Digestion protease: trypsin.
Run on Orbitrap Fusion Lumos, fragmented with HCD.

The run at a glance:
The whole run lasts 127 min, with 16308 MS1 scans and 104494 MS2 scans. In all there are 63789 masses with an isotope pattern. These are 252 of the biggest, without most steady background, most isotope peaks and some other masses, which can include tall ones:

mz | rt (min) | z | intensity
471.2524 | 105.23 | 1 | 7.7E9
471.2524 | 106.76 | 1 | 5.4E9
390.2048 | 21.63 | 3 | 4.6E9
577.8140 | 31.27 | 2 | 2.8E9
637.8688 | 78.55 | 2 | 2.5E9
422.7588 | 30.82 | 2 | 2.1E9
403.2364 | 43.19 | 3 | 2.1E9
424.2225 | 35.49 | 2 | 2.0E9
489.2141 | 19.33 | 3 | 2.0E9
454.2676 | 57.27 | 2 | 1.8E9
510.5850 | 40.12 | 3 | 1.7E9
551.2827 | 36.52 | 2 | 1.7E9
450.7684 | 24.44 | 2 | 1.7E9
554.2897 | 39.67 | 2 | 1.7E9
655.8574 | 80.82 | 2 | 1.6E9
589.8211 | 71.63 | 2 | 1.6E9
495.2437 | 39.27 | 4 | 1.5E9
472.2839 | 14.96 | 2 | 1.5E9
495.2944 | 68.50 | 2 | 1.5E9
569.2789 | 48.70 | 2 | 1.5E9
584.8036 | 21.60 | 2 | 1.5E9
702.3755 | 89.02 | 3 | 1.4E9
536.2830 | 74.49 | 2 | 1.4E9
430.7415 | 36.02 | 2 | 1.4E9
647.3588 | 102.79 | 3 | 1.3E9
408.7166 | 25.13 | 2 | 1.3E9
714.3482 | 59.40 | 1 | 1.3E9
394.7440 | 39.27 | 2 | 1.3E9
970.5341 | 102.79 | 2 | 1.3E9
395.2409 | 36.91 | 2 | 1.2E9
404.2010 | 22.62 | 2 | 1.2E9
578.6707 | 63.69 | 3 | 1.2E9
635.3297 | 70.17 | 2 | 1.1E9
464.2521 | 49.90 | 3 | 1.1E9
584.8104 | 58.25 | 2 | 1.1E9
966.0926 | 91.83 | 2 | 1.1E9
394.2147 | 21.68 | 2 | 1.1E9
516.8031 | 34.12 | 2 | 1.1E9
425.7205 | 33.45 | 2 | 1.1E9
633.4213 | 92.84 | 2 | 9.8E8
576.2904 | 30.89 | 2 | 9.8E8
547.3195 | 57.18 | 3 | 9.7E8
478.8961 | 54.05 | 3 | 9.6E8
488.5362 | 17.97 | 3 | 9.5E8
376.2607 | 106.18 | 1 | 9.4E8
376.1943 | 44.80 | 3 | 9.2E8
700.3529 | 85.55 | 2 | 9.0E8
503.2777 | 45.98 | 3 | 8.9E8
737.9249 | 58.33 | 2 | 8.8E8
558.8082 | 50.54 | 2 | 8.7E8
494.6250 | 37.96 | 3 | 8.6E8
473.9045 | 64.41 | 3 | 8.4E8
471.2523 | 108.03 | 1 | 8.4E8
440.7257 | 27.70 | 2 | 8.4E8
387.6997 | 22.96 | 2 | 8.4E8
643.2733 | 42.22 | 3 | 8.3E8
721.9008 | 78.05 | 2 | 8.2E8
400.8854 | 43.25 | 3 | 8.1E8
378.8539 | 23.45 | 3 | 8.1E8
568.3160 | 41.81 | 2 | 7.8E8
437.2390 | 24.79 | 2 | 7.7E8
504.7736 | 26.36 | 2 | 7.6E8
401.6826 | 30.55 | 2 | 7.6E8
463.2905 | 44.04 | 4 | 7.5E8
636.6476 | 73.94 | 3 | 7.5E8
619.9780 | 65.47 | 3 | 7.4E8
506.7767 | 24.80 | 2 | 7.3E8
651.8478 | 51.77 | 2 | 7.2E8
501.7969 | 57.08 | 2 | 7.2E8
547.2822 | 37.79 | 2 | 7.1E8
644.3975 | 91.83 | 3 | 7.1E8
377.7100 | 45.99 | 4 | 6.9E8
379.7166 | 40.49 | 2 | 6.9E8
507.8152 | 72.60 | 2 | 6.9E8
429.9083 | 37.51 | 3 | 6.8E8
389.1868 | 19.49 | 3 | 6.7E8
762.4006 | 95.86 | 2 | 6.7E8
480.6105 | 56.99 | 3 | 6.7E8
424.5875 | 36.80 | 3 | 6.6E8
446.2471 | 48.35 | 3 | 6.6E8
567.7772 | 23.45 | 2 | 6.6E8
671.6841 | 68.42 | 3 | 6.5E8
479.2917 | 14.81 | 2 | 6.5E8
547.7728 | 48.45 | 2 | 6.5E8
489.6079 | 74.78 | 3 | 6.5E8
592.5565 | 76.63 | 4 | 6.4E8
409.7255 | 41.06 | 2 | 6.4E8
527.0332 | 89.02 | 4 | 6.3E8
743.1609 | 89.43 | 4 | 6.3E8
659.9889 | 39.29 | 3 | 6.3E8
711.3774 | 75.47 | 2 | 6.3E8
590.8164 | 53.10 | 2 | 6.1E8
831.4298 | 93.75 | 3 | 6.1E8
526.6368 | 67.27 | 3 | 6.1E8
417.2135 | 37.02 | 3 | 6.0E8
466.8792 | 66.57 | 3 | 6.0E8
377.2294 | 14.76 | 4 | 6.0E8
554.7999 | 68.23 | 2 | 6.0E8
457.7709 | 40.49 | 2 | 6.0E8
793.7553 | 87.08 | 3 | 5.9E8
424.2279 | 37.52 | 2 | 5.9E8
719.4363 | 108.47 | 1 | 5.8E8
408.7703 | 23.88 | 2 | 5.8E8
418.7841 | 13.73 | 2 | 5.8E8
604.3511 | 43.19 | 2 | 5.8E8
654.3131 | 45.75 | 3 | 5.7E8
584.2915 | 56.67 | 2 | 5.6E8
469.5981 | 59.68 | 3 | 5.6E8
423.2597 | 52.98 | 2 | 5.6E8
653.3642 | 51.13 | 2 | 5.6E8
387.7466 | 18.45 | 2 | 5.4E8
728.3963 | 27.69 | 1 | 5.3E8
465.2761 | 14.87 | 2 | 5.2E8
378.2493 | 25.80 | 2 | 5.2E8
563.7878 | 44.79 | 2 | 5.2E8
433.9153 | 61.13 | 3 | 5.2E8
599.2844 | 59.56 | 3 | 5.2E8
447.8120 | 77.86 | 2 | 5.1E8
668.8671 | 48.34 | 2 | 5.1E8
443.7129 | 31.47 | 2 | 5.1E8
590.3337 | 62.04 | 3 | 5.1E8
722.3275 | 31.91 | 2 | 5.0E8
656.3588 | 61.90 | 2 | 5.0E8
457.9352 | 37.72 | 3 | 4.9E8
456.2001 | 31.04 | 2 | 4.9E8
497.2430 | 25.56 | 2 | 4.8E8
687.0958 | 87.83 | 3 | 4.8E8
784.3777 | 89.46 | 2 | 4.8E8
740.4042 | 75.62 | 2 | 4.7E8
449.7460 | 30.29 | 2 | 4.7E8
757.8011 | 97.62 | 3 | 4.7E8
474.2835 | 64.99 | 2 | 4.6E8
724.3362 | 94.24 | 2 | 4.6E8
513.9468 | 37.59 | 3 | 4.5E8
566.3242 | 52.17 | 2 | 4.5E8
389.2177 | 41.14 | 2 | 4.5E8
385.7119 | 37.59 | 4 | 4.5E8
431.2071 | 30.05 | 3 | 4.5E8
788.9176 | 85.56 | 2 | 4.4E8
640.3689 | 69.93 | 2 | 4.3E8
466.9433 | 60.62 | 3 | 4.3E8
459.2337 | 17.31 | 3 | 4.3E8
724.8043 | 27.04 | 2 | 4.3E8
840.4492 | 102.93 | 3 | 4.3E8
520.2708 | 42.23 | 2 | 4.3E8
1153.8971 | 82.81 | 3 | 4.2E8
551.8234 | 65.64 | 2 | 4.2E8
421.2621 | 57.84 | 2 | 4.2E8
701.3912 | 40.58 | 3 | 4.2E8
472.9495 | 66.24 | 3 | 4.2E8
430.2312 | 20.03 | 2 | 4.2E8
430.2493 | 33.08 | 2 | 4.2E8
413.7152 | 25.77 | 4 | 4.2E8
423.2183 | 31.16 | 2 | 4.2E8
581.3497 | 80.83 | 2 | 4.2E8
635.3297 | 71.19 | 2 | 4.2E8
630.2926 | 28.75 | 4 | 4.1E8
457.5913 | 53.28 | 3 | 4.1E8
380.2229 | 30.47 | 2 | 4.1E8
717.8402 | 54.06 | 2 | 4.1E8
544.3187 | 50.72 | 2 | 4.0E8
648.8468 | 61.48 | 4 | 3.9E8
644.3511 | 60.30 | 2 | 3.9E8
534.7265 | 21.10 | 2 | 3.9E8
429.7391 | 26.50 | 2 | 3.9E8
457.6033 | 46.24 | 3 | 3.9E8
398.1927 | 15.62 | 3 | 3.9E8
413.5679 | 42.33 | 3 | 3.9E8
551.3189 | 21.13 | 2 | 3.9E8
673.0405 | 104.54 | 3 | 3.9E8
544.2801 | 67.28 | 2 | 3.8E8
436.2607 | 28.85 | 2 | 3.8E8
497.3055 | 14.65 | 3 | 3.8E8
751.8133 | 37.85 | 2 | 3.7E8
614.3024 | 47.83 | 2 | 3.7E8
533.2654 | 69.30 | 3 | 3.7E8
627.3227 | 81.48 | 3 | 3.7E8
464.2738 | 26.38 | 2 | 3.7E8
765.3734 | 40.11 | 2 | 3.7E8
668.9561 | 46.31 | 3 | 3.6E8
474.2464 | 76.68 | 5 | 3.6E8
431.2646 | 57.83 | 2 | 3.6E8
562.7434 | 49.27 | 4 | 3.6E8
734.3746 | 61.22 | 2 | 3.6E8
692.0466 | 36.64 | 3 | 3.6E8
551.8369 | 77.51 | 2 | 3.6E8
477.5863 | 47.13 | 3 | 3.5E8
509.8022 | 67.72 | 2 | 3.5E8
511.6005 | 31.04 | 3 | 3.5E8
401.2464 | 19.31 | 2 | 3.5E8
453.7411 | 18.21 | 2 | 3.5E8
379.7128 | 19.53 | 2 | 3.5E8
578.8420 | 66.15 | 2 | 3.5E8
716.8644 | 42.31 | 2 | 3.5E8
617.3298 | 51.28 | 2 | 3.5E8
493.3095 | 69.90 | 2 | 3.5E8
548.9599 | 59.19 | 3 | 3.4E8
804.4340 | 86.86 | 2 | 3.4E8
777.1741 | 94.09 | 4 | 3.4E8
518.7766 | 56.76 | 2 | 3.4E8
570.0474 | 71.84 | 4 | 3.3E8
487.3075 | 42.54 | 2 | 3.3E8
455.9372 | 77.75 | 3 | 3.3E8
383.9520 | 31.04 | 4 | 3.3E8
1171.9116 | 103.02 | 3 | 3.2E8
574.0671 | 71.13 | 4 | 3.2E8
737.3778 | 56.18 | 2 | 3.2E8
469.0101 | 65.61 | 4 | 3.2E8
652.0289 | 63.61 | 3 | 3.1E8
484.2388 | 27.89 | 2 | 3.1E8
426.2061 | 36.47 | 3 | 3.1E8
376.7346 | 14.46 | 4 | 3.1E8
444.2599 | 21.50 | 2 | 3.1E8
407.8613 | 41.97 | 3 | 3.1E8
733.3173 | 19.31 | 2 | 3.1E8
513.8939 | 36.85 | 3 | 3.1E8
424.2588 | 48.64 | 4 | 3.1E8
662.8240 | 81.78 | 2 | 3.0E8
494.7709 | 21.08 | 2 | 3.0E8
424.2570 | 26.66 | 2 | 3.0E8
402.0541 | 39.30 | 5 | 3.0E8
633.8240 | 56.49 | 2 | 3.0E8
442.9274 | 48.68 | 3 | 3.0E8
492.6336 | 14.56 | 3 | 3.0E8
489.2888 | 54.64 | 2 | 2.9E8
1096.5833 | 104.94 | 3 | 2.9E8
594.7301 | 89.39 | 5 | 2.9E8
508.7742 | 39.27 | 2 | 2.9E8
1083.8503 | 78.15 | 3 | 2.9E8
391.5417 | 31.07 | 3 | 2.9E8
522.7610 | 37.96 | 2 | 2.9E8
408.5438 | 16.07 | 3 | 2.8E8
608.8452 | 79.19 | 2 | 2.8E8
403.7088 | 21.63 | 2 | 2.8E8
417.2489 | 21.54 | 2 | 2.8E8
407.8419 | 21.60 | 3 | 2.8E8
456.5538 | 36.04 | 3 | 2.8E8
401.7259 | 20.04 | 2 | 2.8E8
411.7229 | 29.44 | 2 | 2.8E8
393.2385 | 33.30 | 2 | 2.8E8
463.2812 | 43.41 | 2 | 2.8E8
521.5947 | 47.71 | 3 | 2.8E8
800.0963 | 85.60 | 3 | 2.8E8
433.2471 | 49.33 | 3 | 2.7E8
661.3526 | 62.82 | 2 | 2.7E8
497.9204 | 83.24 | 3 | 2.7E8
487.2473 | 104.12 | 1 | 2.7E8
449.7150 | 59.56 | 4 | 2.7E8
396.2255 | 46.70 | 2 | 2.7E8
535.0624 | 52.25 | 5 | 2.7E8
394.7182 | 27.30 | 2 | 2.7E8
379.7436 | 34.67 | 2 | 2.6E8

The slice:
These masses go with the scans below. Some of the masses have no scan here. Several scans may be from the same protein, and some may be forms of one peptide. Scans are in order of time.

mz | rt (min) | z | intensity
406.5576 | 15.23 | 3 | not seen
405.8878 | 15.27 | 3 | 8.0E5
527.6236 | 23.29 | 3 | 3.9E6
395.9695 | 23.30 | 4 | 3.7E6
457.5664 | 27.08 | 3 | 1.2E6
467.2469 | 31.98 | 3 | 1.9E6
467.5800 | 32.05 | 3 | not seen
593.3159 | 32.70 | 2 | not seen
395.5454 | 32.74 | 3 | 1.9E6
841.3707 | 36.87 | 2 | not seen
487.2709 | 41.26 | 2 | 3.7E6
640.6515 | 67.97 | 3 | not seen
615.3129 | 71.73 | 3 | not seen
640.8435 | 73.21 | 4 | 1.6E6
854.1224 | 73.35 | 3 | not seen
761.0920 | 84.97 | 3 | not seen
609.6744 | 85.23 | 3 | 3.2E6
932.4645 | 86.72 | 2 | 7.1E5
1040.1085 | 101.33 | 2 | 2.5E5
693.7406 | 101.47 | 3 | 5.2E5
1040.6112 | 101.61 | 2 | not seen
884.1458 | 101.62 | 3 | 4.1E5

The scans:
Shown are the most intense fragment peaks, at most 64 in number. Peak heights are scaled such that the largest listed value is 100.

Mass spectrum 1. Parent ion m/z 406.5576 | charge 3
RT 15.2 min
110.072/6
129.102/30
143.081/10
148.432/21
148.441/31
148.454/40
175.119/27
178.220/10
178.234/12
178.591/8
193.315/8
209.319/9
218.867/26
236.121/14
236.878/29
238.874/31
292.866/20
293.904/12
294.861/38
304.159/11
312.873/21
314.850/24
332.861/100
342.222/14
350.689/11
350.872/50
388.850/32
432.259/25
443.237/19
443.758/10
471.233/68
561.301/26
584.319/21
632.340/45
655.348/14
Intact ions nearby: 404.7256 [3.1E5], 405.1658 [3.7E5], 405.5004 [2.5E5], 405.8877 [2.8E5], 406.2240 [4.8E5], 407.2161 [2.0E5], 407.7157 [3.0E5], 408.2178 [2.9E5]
Peptide call: ARNEIAEKER with an M+2 precursor
Match confidence: 99%
Not ruled out: none in contention
Peaks accounted for: y1 at 175.119, b4^2+ at 236.121, y2 at 304.159, y3 at 432.259, a4 at 443.237, b4 at 471.233, y4 at 561.301, b5 at 584.319, y5 at 632.340, b6 at 655.348

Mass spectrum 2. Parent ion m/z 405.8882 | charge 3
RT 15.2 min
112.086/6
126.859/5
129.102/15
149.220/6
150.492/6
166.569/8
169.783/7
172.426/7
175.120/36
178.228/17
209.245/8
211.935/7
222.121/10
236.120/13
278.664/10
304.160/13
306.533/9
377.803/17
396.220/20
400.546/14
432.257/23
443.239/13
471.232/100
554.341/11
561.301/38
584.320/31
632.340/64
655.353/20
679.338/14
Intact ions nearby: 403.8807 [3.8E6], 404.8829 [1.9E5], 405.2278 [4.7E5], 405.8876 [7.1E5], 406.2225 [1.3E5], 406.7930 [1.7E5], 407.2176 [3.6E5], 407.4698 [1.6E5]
Peptide call: ARNEIAEKER
Match confidence: 99%
Not ruled out: none in contention
Peaks accounted for: Imm-R-17 at 112.086, y1 at 175.120, b4^2+ at 236.120, y2 at 304.160, y3 at 432.257, a4 at 443.239, b4 at 471.232, y4 at 561.301, b5 at 584.320, y5 at 632.340, b6 at 655.353

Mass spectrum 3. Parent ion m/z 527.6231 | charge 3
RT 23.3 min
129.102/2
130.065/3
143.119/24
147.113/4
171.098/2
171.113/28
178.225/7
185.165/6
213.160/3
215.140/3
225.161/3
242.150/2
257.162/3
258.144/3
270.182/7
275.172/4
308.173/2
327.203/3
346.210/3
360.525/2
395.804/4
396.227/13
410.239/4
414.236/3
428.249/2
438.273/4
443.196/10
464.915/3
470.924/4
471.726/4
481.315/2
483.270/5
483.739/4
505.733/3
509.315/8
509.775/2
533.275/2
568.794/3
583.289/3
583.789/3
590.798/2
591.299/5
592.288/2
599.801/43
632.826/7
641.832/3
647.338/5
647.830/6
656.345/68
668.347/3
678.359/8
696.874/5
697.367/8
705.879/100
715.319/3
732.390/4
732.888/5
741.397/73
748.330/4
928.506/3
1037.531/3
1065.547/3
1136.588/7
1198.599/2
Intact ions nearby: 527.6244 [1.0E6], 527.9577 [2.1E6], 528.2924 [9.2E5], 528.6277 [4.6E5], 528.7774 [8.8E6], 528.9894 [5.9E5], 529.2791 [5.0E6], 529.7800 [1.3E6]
Peptide call: VAVLSQNRTEHAQK
Match confidence: 99%
Not ruled out: none in contention
Peaks accounted for: y1-18 at 129.102, a2 at 143.119, y1 at 147.113, b2 at 171.113, internal VL-28 at 185.165, internal VL at 213.160, y2-18 at 257.162, y2-17 at 258.144, b3 at 270.182, y2 at 275.172, y3 at 346.210, internal VLSQ at 428.249, y12^3+ at 470.924, y4 at 483.270, y8-17^2+ at 483.739, y10-18^2+ at 590.798, y10^2+ at 599.801, y11-18^2+ at 647.338, y11-17^2+ at 647.830, y11^2+ at 656.345, y12-18^2+ at 696.874, y12-17^2+ at 697.367, y12^2+ at 705.879, y13-18^2+ at 732.390, y13-17^2+ at 732.888, y13^2+ at 741.397, y10 at 1198.599

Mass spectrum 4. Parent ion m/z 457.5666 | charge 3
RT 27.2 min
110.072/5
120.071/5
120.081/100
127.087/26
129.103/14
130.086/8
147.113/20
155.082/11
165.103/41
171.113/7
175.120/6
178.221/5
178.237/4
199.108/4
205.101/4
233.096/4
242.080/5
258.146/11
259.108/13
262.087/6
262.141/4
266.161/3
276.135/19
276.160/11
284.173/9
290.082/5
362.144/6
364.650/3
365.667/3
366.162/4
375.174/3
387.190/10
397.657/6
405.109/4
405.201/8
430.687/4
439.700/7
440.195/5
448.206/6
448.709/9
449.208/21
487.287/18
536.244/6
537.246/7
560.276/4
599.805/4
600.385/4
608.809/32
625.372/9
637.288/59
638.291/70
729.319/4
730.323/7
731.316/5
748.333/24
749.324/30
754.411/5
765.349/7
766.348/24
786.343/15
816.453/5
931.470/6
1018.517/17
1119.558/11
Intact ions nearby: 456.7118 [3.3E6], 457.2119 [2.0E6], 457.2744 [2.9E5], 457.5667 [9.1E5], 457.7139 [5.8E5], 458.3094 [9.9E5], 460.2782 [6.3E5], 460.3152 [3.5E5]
Peptide call: GPPTSDSELPKDK
Match confidence: 99%
Not ruled out: none in contention
Peaks accounted for: a2 at 127.087, y1-18 at 129.103, y1-17 at 130.086, y1 at 147.113, b2 at 155.082, y2 at 262.141, y4 at 487.287, y10^2+ at 560.276, y11-18^2+ at 599.805, y11^2+ at 608.809, y7 at 816.453, y8 at 931.470, y9 at 1018.517, y10 at 1119.558
Probable second peptide in the scan: FQTMEEK [z=2] - b2 at 276.135, y3 at 405.201, y4 at 536.244, y5 at 637.288, y6 at 765.349

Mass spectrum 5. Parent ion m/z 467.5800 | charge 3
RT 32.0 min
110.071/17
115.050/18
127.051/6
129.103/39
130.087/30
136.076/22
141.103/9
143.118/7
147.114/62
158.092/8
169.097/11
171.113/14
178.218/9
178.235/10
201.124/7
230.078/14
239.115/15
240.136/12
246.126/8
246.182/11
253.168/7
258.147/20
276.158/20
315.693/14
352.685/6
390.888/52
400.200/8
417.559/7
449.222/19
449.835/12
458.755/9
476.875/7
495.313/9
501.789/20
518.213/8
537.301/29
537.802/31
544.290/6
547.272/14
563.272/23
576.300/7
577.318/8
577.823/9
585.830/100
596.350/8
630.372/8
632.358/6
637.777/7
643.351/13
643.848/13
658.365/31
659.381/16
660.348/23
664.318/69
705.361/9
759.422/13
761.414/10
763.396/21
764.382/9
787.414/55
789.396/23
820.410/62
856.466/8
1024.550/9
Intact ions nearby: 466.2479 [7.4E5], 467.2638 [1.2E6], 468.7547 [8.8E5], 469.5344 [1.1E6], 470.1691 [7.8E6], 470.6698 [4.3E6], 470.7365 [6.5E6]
Peptide call: GGDPALIRESQEK with an M+1 precursor
Match confidence: 99%
Not ruled out: none in contention
Peaks accounted for: b2 at 115.050, y1-18 at 129.103, y1-17 at 130.087, y1 at 147.114, b3 at 230.078, y4^2+ at 246.126, y2-18 at 258.147, y2 at 276.158, y10^3+ at 390.888, y8^2+ at 501.789, y9^2+ at 537.301, y9^2+ iso1 at 537.802, y10-17^2+ at 577.318, y10-17^2+ iso1 at 577.823, y10^2+ at 585.830, y11^2+ at 643.351, y11^2+ iso1 at 643.848, b8-17 at 763.396

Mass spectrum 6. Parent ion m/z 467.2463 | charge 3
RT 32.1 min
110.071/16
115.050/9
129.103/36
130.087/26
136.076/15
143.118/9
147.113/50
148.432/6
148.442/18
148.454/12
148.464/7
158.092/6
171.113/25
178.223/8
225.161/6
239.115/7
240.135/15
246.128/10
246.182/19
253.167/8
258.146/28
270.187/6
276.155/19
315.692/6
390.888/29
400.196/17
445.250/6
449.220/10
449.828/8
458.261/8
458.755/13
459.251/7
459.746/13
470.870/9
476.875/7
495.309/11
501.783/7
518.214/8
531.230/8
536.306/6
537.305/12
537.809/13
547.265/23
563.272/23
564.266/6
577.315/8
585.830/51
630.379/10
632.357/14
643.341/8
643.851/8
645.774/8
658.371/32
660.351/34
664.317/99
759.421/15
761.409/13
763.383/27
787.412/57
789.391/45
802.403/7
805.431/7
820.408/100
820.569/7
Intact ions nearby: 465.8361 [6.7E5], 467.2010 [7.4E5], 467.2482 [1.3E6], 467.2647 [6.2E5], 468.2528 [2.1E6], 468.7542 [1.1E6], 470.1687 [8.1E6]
Peptide call: GGDPALIRESQEK
Match confidence: 99%
Not ruled out: none in contention
Peaks accounted for: b2 at 115.050, y1-18 at 129.103, y1-17 at 130.087, y1 at 147.113, y4^2+ at 246.128, y2-18 at 258.146, y2 at 276.155, y10^3+ at 390.888, y8^2+ at 501.783, y9^2+ at 537.305, y9^2+ iso1 at 537.809, y10-17^2+ at 577.315, y10^2+ at 585.830, y11^2+ at 643.341

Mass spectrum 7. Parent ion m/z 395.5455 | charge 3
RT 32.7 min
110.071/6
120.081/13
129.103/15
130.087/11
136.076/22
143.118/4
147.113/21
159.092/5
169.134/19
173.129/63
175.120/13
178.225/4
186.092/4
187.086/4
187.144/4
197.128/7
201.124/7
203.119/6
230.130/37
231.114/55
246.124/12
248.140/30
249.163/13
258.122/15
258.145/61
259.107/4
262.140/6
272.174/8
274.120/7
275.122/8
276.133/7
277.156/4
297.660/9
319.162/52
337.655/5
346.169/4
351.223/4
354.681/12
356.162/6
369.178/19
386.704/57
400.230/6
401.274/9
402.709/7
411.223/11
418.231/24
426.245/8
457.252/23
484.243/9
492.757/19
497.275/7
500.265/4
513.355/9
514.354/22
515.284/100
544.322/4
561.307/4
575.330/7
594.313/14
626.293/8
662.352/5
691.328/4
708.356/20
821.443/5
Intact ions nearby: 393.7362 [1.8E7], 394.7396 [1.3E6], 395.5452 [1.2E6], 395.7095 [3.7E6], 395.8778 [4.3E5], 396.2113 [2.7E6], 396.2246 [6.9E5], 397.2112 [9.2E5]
Peptide call: SLYLNHGPQR
Match confidence: 99%
Not ruled out: none in contention
Peaks accounted for: Imm-H at 110.071, Imm-Y at 136.076, a2 at 173.129, y1 at 175.120, b2 at 201.124, y5^2+ at 297.660, y6-17^2+ at 346.169, y6^2+ at 354.681, y3 at 400.230, y7-17^2+ at 402.709, y7^2+ at 411.223, y4 at 457.252, y8-17^2+ at 484.243, y8^2+ at 492.757, y5 at 594.313, y6-17 at 691.328, y6 at 708.356, y7 at 821.443

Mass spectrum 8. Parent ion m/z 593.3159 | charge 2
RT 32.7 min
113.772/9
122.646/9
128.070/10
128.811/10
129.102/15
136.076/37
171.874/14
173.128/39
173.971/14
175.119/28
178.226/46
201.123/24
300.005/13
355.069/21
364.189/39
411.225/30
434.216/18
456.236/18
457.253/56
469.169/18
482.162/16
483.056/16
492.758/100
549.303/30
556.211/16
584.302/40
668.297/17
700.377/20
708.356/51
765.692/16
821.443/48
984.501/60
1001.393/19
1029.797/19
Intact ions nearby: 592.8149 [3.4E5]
Peptide call: SLYLNHGPQR with an M+1 precursor
Match confidence: 99%
Not ruled out: none in contention
Peaks accounted for: Imm-Y at 136.076, a2 at 173.128, y1 at 175.119, b2 at 201.123, b3 at 364.189, y7^2+ at 411.225, y4 at 457.253, y8^2+ at 492.758, y9^2+ at 549.303, p-17^2+ at 584.302, y6 at 708.356, y7 at 821.443, y8 at 984.501

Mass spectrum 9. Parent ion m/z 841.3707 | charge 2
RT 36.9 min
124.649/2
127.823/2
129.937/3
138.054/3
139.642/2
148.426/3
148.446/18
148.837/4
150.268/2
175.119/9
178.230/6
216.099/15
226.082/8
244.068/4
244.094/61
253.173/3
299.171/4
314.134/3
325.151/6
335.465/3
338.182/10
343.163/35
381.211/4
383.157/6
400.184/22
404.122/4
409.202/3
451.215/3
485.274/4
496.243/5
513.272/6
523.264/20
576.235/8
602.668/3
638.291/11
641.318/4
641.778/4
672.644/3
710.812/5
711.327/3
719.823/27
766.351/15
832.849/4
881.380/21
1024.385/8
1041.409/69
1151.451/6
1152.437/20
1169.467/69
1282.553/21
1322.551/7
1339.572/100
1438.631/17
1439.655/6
Peptide call: NEVGLQC[Carbamidomethyl]DQDGQYR
Match confidence: 99%
Not ruled out: none in contention
Peaks accounted for: y1 at 175.119, a2 at 216.099, b2-18 at 226.082, b2 at 244.094, internal GLQ at 299.171, b3-18 at 325.151, y2 at 338.182, b3 at 343.163, b4-17 at 383.157, b4 at 400.184, internal QC[Carbamidomethyl]D at 404.122, a5 at 485.274, b5-17 at 496.243, b5 at 513.272, y4 at 523.264, y9-18^2+ at 576.235, y5 at 638.291, y10^2+ at 641.778, y12^2+ at 719.823, y6 at 766.351, p-17^2+ at 832.849, y7 at 881.380, y8-17 at 1024.385, y8 at 1041.409, y9-18 at 1151.451, y9-17 at 1152.437, y9 at 1169.467, y10 at 1282.553, y11-17 at 1322.551, y11 at 1339.572, y12 at 1438.631

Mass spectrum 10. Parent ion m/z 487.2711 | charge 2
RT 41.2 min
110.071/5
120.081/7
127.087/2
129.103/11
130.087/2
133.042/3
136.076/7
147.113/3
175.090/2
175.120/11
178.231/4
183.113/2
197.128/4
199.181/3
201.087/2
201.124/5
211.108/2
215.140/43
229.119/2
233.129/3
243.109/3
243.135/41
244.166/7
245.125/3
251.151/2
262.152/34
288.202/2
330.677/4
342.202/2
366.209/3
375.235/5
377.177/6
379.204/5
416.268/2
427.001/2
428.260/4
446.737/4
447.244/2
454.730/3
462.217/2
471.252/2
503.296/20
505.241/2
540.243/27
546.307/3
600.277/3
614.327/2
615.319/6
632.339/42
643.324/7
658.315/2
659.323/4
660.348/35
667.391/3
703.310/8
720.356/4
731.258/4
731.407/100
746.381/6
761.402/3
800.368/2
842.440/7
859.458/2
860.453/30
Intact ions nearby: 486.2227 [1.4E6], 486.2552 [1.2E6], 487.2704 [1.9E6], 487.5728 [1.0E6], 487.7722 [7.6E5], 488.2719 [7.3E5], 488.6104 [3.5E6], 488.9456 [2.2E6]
Peptide call: LEVEQSLR
Match confidence: 99%
Not ruled out: none in contention
Peaks accounted for: y1 at 175.120, internal SL-18 at 183.113, internal SL at 201.124, internal EV-18 at 211.108, a2 at 215.140, internal EV at 229.119, b2 at 243.135, y2 at 288.202, b3 at 342.202, y6^2+ at 366.209, y3 at 375.235, b4 at 471.252, y4 at 503.296, y5-18 at 614.327, y5-17 at 615.319, y5 at 632.339, y6 at 731.407, y7-18 at 842.440, y7 at 860.453
Probable second peptide in the scan: FLRENPYYDSR [z=3] - y2 at 262.152, y3 at 377.177, y4 at 540.243, b4 at 546.307, b5 at 660.348, y5 at 703.310

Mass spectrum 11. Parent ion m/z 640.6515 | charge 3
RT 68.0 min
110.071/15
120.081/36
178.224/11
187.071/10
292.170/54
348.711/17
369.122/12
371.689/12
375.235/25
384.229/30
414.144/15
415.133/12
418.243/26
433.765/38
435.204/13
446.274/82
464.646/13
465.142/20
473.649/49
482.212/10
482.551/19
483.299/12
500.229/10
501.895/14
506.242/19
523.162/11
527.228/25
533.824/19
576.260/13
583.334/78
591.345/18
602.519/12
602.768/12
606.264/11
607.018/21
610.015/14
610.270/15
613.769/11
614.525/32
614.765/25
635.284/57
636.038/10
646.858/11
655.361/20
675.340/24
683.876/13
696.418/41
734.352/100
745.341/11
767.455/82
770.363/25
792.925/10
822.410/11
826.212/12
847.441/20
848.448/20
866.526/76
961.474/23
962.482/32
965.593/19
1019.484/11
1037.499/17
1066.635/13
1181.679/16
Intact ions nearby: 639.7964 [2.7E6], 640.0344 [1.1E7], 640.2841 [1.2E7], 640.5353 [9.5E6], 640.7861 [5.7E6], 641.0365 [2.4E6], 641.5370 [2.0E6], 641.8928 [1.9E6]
Peptide call: M[Oxidation]PHQLFIGGTFVDAEGGK
Match confidence: 90%
Not ruled out: none in contention
Peaks accounted for: Imm-H at 110.071, Imm-F at 120.081, y6 at 576.260, b5-17 at 606.264, y7 at 675.340, b6 at 770.363, y8 at 822.410, y10-18 at 962.482, y11-18 at 1019.484, y11 at 1037.499
Probable second peptide in the scan: EGMNIVEAMER [z=2] - b2 at 187.071, y3 at 435.204, y4 at 506.242, y5 at 635.284, y6 at 734.352, y7 at 847.441

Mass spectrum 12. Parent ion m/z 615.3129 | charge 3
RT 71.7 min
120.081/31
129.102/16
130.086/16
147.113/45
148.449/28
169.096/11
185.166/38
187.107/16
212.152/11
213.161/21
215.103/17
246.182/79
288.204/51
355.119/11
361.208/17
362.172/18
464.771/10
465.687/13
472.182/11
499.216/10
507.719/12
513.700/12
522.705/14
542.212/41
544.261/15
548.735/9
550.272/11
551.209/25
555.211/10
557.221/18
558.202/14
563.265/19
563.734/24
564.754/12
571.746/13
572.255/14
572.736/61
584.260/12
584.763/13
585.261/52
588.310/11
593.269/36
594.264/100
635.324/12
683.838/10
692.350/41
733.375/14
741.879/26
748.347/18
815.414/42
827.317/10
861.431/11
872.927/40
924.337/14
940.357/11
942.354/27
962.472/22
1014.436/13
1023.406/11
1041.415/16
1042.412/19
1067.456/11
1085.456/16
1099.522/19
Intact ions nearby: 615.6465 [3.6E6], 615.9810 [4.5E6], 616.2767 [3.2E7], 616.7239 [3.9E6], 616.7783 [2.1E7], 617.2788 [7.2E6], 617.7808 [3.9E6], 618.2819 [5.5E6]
Peptide call: VDFVNGLHTLC[Carbamidomethyl]GAGDIR
Match confidence: 99%
Not ruled out: none in contention
Peaks accounted for: Imm-F at 120.081, a2 at 187.107, b2 at 215.103, y2 at 288.204, b3 at 362.172, y10^2+ at 550.272, y6 at 588.310, y12^2+ at 635.324, b13-18^2+ at 683.838, y13^2+ at 692.350, y14-17^2+ at 733.375, y14^2+ at 741.879, y7 at 748.347, y15^2+ at 815.414, y8 at 861.431, y16^2+ at 872.927, y9 at 962.472, y10 at 1099.522

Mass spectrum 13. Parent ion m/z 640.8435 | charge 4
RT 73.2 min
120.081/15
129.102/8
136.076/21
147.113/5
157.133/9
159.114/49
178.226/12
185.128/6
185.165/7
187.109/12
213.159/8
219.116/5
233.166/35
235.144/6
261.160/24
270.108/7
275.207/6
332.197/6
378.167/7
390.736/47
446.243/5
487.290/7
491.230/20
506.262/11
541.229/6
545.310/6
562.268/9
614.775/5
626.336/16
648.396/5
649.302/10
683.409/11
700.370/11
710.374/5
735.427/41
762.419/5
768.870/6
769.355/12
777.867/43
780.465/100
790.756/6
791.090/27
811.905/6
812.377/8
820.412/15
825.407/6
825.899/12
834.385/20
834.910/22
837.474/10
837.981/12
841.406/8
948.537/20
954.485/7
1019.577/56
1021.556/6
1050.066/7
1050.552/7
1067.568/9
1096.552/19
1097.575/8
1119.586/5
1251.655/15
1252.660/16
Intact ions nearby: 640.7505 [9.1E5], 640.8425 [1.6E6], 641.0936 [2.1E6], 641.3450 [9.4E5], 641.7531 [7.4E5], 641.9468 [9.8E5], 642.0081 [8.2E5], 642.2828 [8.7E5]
Peptide call: GPDPSSPAFRIEDANLIPPVPDKK
Match confidence: 90%
Not ruled out: none in contention
Peaks accounted for: Imm-F at 120.081, y1-18 at 129.102, y1 at 147.113, y3-17^2+ at 187.109, y4-18^2+ at 235.144, b3 at 270.108, y2 at 275.207, y7^2+ at 390.736, y4 at 487.290, internal PPVPD at 506.262, b6 at 541.229, y6 at 683.409, b15-18^2+ at 768.870, b15-17^2+ at 769.355, b15^2+ at 777.867, y7 at 780.465, b16-18^2+ at 825.407, b16-17^2+ at 825.899
Probable second peptide in the scan: FLANVSTVLTSK [z=2] - b2 at 261.160, b3 at 332.197, b4 at 446.243, b5 at 545.310, y6 at 648.396, y7 at 735.427, y9 at 948.537, y10 at 1019.577

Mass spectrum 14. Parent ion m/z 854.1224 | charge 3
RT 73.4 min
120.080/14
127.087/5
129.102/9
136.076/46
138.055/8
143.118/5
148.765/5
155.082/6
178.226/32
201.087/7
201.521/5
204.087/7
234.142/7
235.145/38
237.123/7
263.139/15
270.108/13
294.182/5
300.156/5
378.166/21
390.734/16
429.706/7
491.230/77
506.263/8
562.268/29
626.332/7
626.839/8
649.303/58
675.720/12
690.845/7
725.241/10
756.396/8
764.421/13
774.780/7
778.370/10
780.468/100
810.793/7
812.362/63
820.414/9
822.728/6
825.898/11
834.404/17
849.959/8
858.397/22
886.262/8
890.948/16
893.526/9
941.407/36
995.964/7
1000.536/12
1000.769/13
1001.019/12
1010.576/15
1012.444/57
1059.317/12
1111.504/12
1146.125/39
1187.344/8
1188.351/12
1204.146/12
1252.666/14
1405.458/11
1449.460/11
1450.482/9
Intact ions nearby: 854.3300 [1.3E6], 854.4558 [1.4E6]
Same neutral mass as scan 13, in a different charge state and at about the same time. Shared peaks include that scan's b3, y7 and y7^2+.
Peptide call: GPDPSSPAFRIEDANLIPPVPDKK
Match confidence: 60%
Not ruled out: none in contention
Peaks accounted for: Imm-F at 120.080, a2 at 127.087, y1-18 at 129.102, b2 at 155.082, y4-18^2+ at 235.145, b3 at 270.108, internal PPV at 294.182, y7^2+ at 390.734, internal PPVPD at 506.263, y21^3+ at 764.421, y7 at 780.468, b16-17^2+ at 825.898, b16^2+ at 834.404, b17^2+ at 890.948, y18^2+ at 1010.576, y21^2+ at 1146.125

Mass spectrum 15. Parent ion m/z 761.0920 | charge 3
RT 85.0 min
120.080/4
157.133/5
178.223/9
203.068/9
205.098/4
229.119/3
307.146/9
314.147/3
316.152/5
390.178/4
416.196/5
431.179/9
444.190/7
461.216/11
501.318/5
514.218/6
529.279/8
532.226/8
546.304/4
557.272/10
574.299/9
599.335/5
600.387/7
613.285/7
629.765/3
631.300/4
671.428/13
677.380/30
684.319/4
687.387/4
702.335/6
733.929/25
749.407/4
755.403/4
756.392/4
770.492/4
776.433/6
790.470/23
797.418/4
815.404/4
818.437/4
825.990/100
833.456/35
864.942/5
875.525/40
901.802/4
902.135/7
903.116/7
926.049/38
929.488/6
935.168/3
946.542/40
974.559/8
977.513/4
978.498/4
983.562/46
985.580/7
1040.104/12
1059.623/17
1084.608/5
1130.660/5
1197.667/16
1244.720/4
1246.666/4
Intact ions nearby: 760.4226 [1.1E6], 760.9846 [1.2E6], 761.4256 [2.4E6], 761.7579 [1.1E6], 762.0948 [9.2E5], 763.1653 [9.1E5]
Peptide call: SDLDTVALLRPDGSAVAVVLNR
Match confidence: 99%
Not ruled out: none in contention
Peaks accounted for: b2 at 203.068, internal DL at 229.119, b3 at 316.152, b4 at 431.179, y4 at 501.318, b5-18 at 514.218, b5 at 532.226, y12^2+ at 599.335, y5 at 600.387, b6-18 at 613.285, b6 at 631.300, y6 at 671.428, y13^2+ at 677.380, b7-18 at 684.319, b7 at 702.335, y14^2+ at 733.929, b15^2+ at 756.392, y7 at 770.492, y15^2+ at 790.470, y16^2+ at 825.990, y17^2+ at 875.525, y18^2+ at 926.049, y19-18^2+ at 974.559, y19^2+ at 983.562, y10 at 985.580, y20^2+ at 1040.104, b10 at 1084.608, y12 at 1197.667
Probable second peptide in the scan: FGANAILGVSLAVC[Carbamidomethyl]K [z=2] - b2 at 205.098, y2 at 307.146, b4 at 390.178, b5 at 461.216, b6 at 574.299, b7 at 687.387, y7 at 776.433, y8 at 833.456, y9 at 946.542, y10 at 1059.623, y11 at 1130.660

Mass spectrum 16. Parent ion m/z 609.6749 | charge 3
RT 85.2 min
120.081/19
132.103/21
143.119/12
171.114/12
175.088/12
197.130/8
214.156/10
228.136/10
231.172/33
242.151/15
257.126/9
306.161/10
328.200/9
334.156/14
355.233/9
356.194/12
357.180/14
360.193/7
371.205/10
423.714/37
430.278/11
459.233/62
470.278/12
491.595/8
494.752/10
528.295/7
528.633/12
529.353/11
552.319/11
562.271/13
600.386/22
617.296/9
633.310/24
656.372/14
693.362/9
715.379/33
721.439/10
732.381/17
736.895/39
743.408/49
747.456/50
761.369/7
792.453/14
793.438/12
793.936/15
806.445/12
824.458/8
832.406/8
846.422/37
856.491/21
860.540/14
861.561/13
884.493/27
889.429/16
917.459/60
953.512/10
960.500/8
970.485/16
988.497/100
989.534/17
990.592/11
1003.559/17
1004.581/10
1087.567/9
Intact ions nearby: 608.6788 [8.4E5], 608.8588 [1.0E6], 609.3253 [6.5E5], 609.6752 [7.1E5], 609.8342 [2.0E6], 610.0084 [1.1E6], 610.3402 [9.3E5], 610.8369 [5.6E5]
Peptide call: QLLPDGSLFISSVVHSK
Match confidence: 99%
Not ruled out: none in contention
Peaks accounted for: Imm-F at 120.081, a2 at 214.156, b2 at 242.151, b3 at 355.233, y3 at 371.205, y4 at 470.278, y14^3+ at 491.595, y5-17 at 552.319, internal PDGSLF at 617.296, y6 at 656.372, b7-18 at 693.362, y14^2+ at 736.895, y7 at 743.408, y15^2+ at 793.438, y15^2+ iso1 at 793.936, b8-18 at 806.445, b8 at 824.458, y8 at 856.491, b9-18 at 953.512, y9 at 1003.559
Probable second peptide in the scan: AGVEIFAVVVGR [z=2] - b3 at 228.136, b4 at 357.180, y4 at 430.278, y6 at 600.386, y7 at 747.456, y8 at 860.540

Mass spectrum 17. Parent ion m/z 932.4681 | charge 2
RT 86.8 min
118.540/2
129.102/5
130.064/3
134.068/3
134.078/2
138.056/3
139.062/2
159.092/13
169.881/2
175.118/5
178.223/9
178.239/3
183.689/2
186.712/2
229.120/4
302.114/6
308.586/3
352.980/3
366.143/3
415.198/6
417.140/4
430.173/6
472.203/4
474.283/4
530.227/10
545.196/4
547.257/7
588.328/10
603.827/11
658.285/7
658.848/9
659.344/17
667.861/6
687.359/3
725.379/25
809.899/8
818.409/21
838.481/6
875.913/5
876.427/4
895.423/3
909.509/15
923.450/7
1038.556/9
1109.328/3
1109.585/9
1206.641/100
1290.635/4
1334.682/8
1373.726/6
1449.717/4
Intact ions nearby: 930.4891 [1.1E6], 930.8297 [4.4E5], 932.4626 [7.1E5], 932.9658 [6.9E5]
Peptide call: IDWDQPAEAIHNWIR
Match confidence: 99%
Not ruled out: none in contention
Peaks accounted for: Imm-W at 159.092, y1 at 175.118, b2 at 229.120, internal DW at 302.114, b3 at 415.198, internal DWD at 417.140, internal WDQ at 430.173, y3 at 474.283, b4 at 530.227, y4 at 588.328, y10^2+ at 603.827, b5 at 658.285, y11-18^2+ at 658.848, y11-17^2+ at 659.344, y11^2+ at 667.861, y5 at 725.379, y13-17^2+ at 809.899, y13^2+ at 818.409, y6 at 838.481, y14^2+ at 875.913, y7 at 909.509, p-18^2+ at 923.450, y8 at 1038.556, y9 at 1109.585, y10 at 1206.641, y11 at 1334.682, y12 at 1449.717

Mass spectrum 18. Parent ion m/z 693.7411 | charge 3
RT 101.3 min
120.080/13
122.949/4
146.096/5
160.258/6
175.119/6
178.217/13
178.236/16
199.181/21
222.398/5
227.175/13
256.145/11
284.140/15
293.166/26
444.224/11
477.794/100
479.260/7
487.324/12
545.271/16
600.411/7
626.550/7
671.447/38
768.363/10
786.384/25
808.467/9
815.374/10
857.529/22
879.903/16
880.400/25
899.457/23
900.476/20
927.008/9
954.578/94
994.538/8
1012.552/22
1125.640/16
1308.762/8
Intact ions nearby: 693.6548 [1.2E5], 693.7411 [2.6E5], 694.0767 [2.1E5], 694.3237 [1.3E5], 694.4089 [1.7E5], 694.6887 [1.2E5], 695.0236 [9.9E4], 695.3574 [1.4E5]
Peptide call: LLPAFQTPSGIPWALLNIK
Match confidence: 90%
Not ruled out: none in contention
Peaks accounted for: Imm-F at 120.080, a2 at 199.181, b2 at 227.175, internal PW-28 at 256.145, internal PW at 284.140, internal PAFQ at 444.224, y8^2+ at 477.794, y4 at 487.324, internal PAFQT at 545.271, y5 at 600.411, y6 at 671.447, y7 at 857.529, y17^2+ at 927.008, y8 at 954.578, b10-18 at 994.538, b10 at 1012.552, b11 at 1125.640, y12 at 1308.762

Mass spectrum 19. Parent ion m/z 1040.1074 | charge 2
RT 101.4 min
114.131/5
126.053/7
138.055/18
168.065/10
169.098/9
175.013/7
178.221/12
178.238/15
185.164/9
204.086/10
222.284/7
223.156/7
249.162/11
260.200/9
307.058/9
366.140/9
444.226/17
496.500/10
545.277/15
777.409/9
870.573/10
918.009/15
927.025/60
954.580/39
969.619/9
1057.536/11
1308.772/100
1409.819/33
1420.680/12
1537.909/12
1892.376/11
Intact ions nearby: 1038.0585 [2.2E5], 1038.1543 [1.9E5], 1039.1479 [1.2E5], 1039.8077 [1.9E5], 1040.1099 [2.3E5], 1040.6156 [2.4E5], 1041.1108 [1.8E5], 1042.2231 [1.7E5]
The same neutral mass as scan 18, at another charge and at about the same time. Shared peaks include that scan's y8, y12 and y17^2+.
Peptide call: LLPAFQTPSGIPWALLNIK
Match confidence: 90%
Not ruled out: none in contention
Peaks accounted for: internal PA at 169.098, y2 at 260.200, internal PAFQ at 444.226, internal PAFQT at 545.277, y17-18^2+ at 918.009, y17^2+ at 927.025, y8 at 954.580, y12 at 1308.772, y13 at 1409.819

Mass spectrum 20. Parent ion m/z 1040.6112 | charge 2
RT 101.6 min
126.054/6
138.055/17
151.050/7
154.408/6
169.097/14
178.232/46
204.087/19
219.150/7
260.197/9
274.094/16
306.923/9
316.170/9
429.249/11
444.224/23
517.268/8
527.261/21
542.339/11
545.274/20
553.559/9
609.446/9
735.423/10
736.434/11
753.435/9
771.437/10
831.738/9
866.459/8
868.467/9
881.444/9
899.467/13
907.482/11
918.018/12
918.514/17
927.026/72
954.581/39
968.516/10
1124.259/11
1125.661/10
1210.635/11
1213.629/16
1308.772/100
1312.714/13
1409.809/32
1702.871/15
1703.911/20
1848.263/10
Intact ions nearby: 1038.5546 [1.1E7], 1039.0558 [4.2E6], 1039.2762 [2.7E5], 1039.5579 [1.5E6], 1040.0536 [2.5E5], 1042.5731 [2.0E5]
Peptide call: LLPAFQTPSGIPWALLNIK with an M+1 precursor
Match confidence: 90%
Not ruled out: none in contention
Peaks accounted for: internal PA at 169.097, y2 at 260.197, internal LPAF at 429.249, internal PAFQ at 444.224, b5 at 542.339, internal PAFQT at 545.274, b7-18 at 753.435, b7 at 771.437, y17-18^2+ at 918.018, y17-17^2+ at 918.514, y17^2+ at 927.026, y8 at 954.581, y12 at 1308.772, y13 at 1409.809

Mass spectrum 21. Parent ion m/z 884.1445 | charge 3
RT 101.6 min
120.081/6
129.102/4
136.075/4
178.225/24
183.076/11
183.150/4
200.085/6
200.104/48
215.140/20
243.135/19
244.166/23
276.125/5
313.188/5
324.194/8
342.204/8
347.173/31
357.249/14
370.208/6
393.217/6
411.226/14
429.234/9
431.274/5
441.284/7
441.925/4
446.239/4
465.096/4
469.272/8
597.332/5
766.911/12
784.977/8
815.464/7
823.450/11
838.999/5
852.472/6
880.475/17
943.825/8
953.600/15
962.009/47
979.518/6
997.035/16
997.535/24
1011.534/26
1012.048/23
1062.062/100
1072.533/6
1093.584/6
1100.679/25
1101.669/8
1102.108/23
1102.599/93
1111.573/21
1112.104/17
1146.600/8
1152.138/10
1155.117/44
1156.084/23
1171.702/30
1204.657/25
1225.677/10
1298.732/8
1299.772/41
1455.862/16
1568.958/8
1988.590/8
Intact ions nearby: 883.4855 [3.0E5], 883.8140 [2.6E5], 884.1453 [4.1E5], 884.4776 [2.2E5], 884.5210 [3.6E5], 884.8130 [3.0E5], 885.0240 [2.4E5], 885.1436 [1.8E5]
Peptide call: EIVSVTVYNLGTAINTLSSELDRR
Match confidence: 90%
Not ruled out: none in contention
Peaks accounted for: Imm-Y at 136.075, a2 at 215.140, b2 at 243.135, b3-18 at 324.194, b3 at 342.204, b4-18 at 411.226, b4 at 429.234, y14^2+ at 766.911, y15^2+ at 823.450, y16^2+ at 880.475, y17^2+ at 962.009, y18^2+ at 1011.534, y19^2+ at 1062.062, y20-18^2+ at 1102.599, y21-17^2+ at 1146.600, y21^2+ at 1155.117, y22^2+ at 1204.657

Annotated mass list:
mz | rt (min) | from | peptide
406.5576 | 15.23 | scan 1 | ARNEIAEKER with an M+2 precursor
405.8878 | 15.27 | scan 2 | ARNEIAEKER
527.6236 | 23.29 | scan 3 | VAVLSQNRTEHAQK
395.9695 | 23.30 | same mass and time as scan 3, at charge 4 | VAVLSQNRTEHAQK
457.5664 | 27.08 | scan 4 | GPPTSDSELPKDK
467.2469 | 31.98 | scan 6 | GGDPALIRESQEK
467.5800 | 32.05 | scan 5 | GGDPALIRESQEK with an M+1 precursor
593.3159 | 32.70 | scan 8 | SLYLNHGPQR with an M+1 precursor
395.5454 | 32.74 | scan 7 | SLYLNHGPQR
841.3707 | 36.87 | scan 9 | NEVGLQC[Carbamidomethyl]DQDGQYR
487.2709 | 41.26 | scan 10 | LEVEQSLR
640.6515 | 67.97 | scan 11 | M[Oxidation]PHQLFIGGTFVDAEGGK
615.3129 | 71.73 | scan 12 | VDFVNGLHTLC[Carbamidomethyl]GAGDIR
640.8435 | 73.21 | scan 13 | GPDPSSPAFRIEDANLIPPVPDKK
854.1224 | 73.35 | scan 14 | GPDPSSPAFRIEDANLIPPVPDKK (uncertain)
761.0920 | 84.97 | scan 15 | SDLDTVALLRPDGSAVAVVLNR
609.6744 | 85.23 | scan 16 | QLLPDGSLFISSVVHSK
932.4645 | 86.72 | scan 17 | IDWDQPAEAIHNWIR
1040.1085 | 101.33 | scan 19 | LLPAFQTPSGIPWALLNIK
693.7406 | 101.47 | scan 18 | LLPAFQTPSGIPWALLNIK
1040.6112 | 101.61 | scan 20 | LLPAFQTPSGIPWALLNIK with an M+1 precursor
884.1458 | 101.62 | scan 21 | EIVSVTVYNLGTAINTLSSELDRR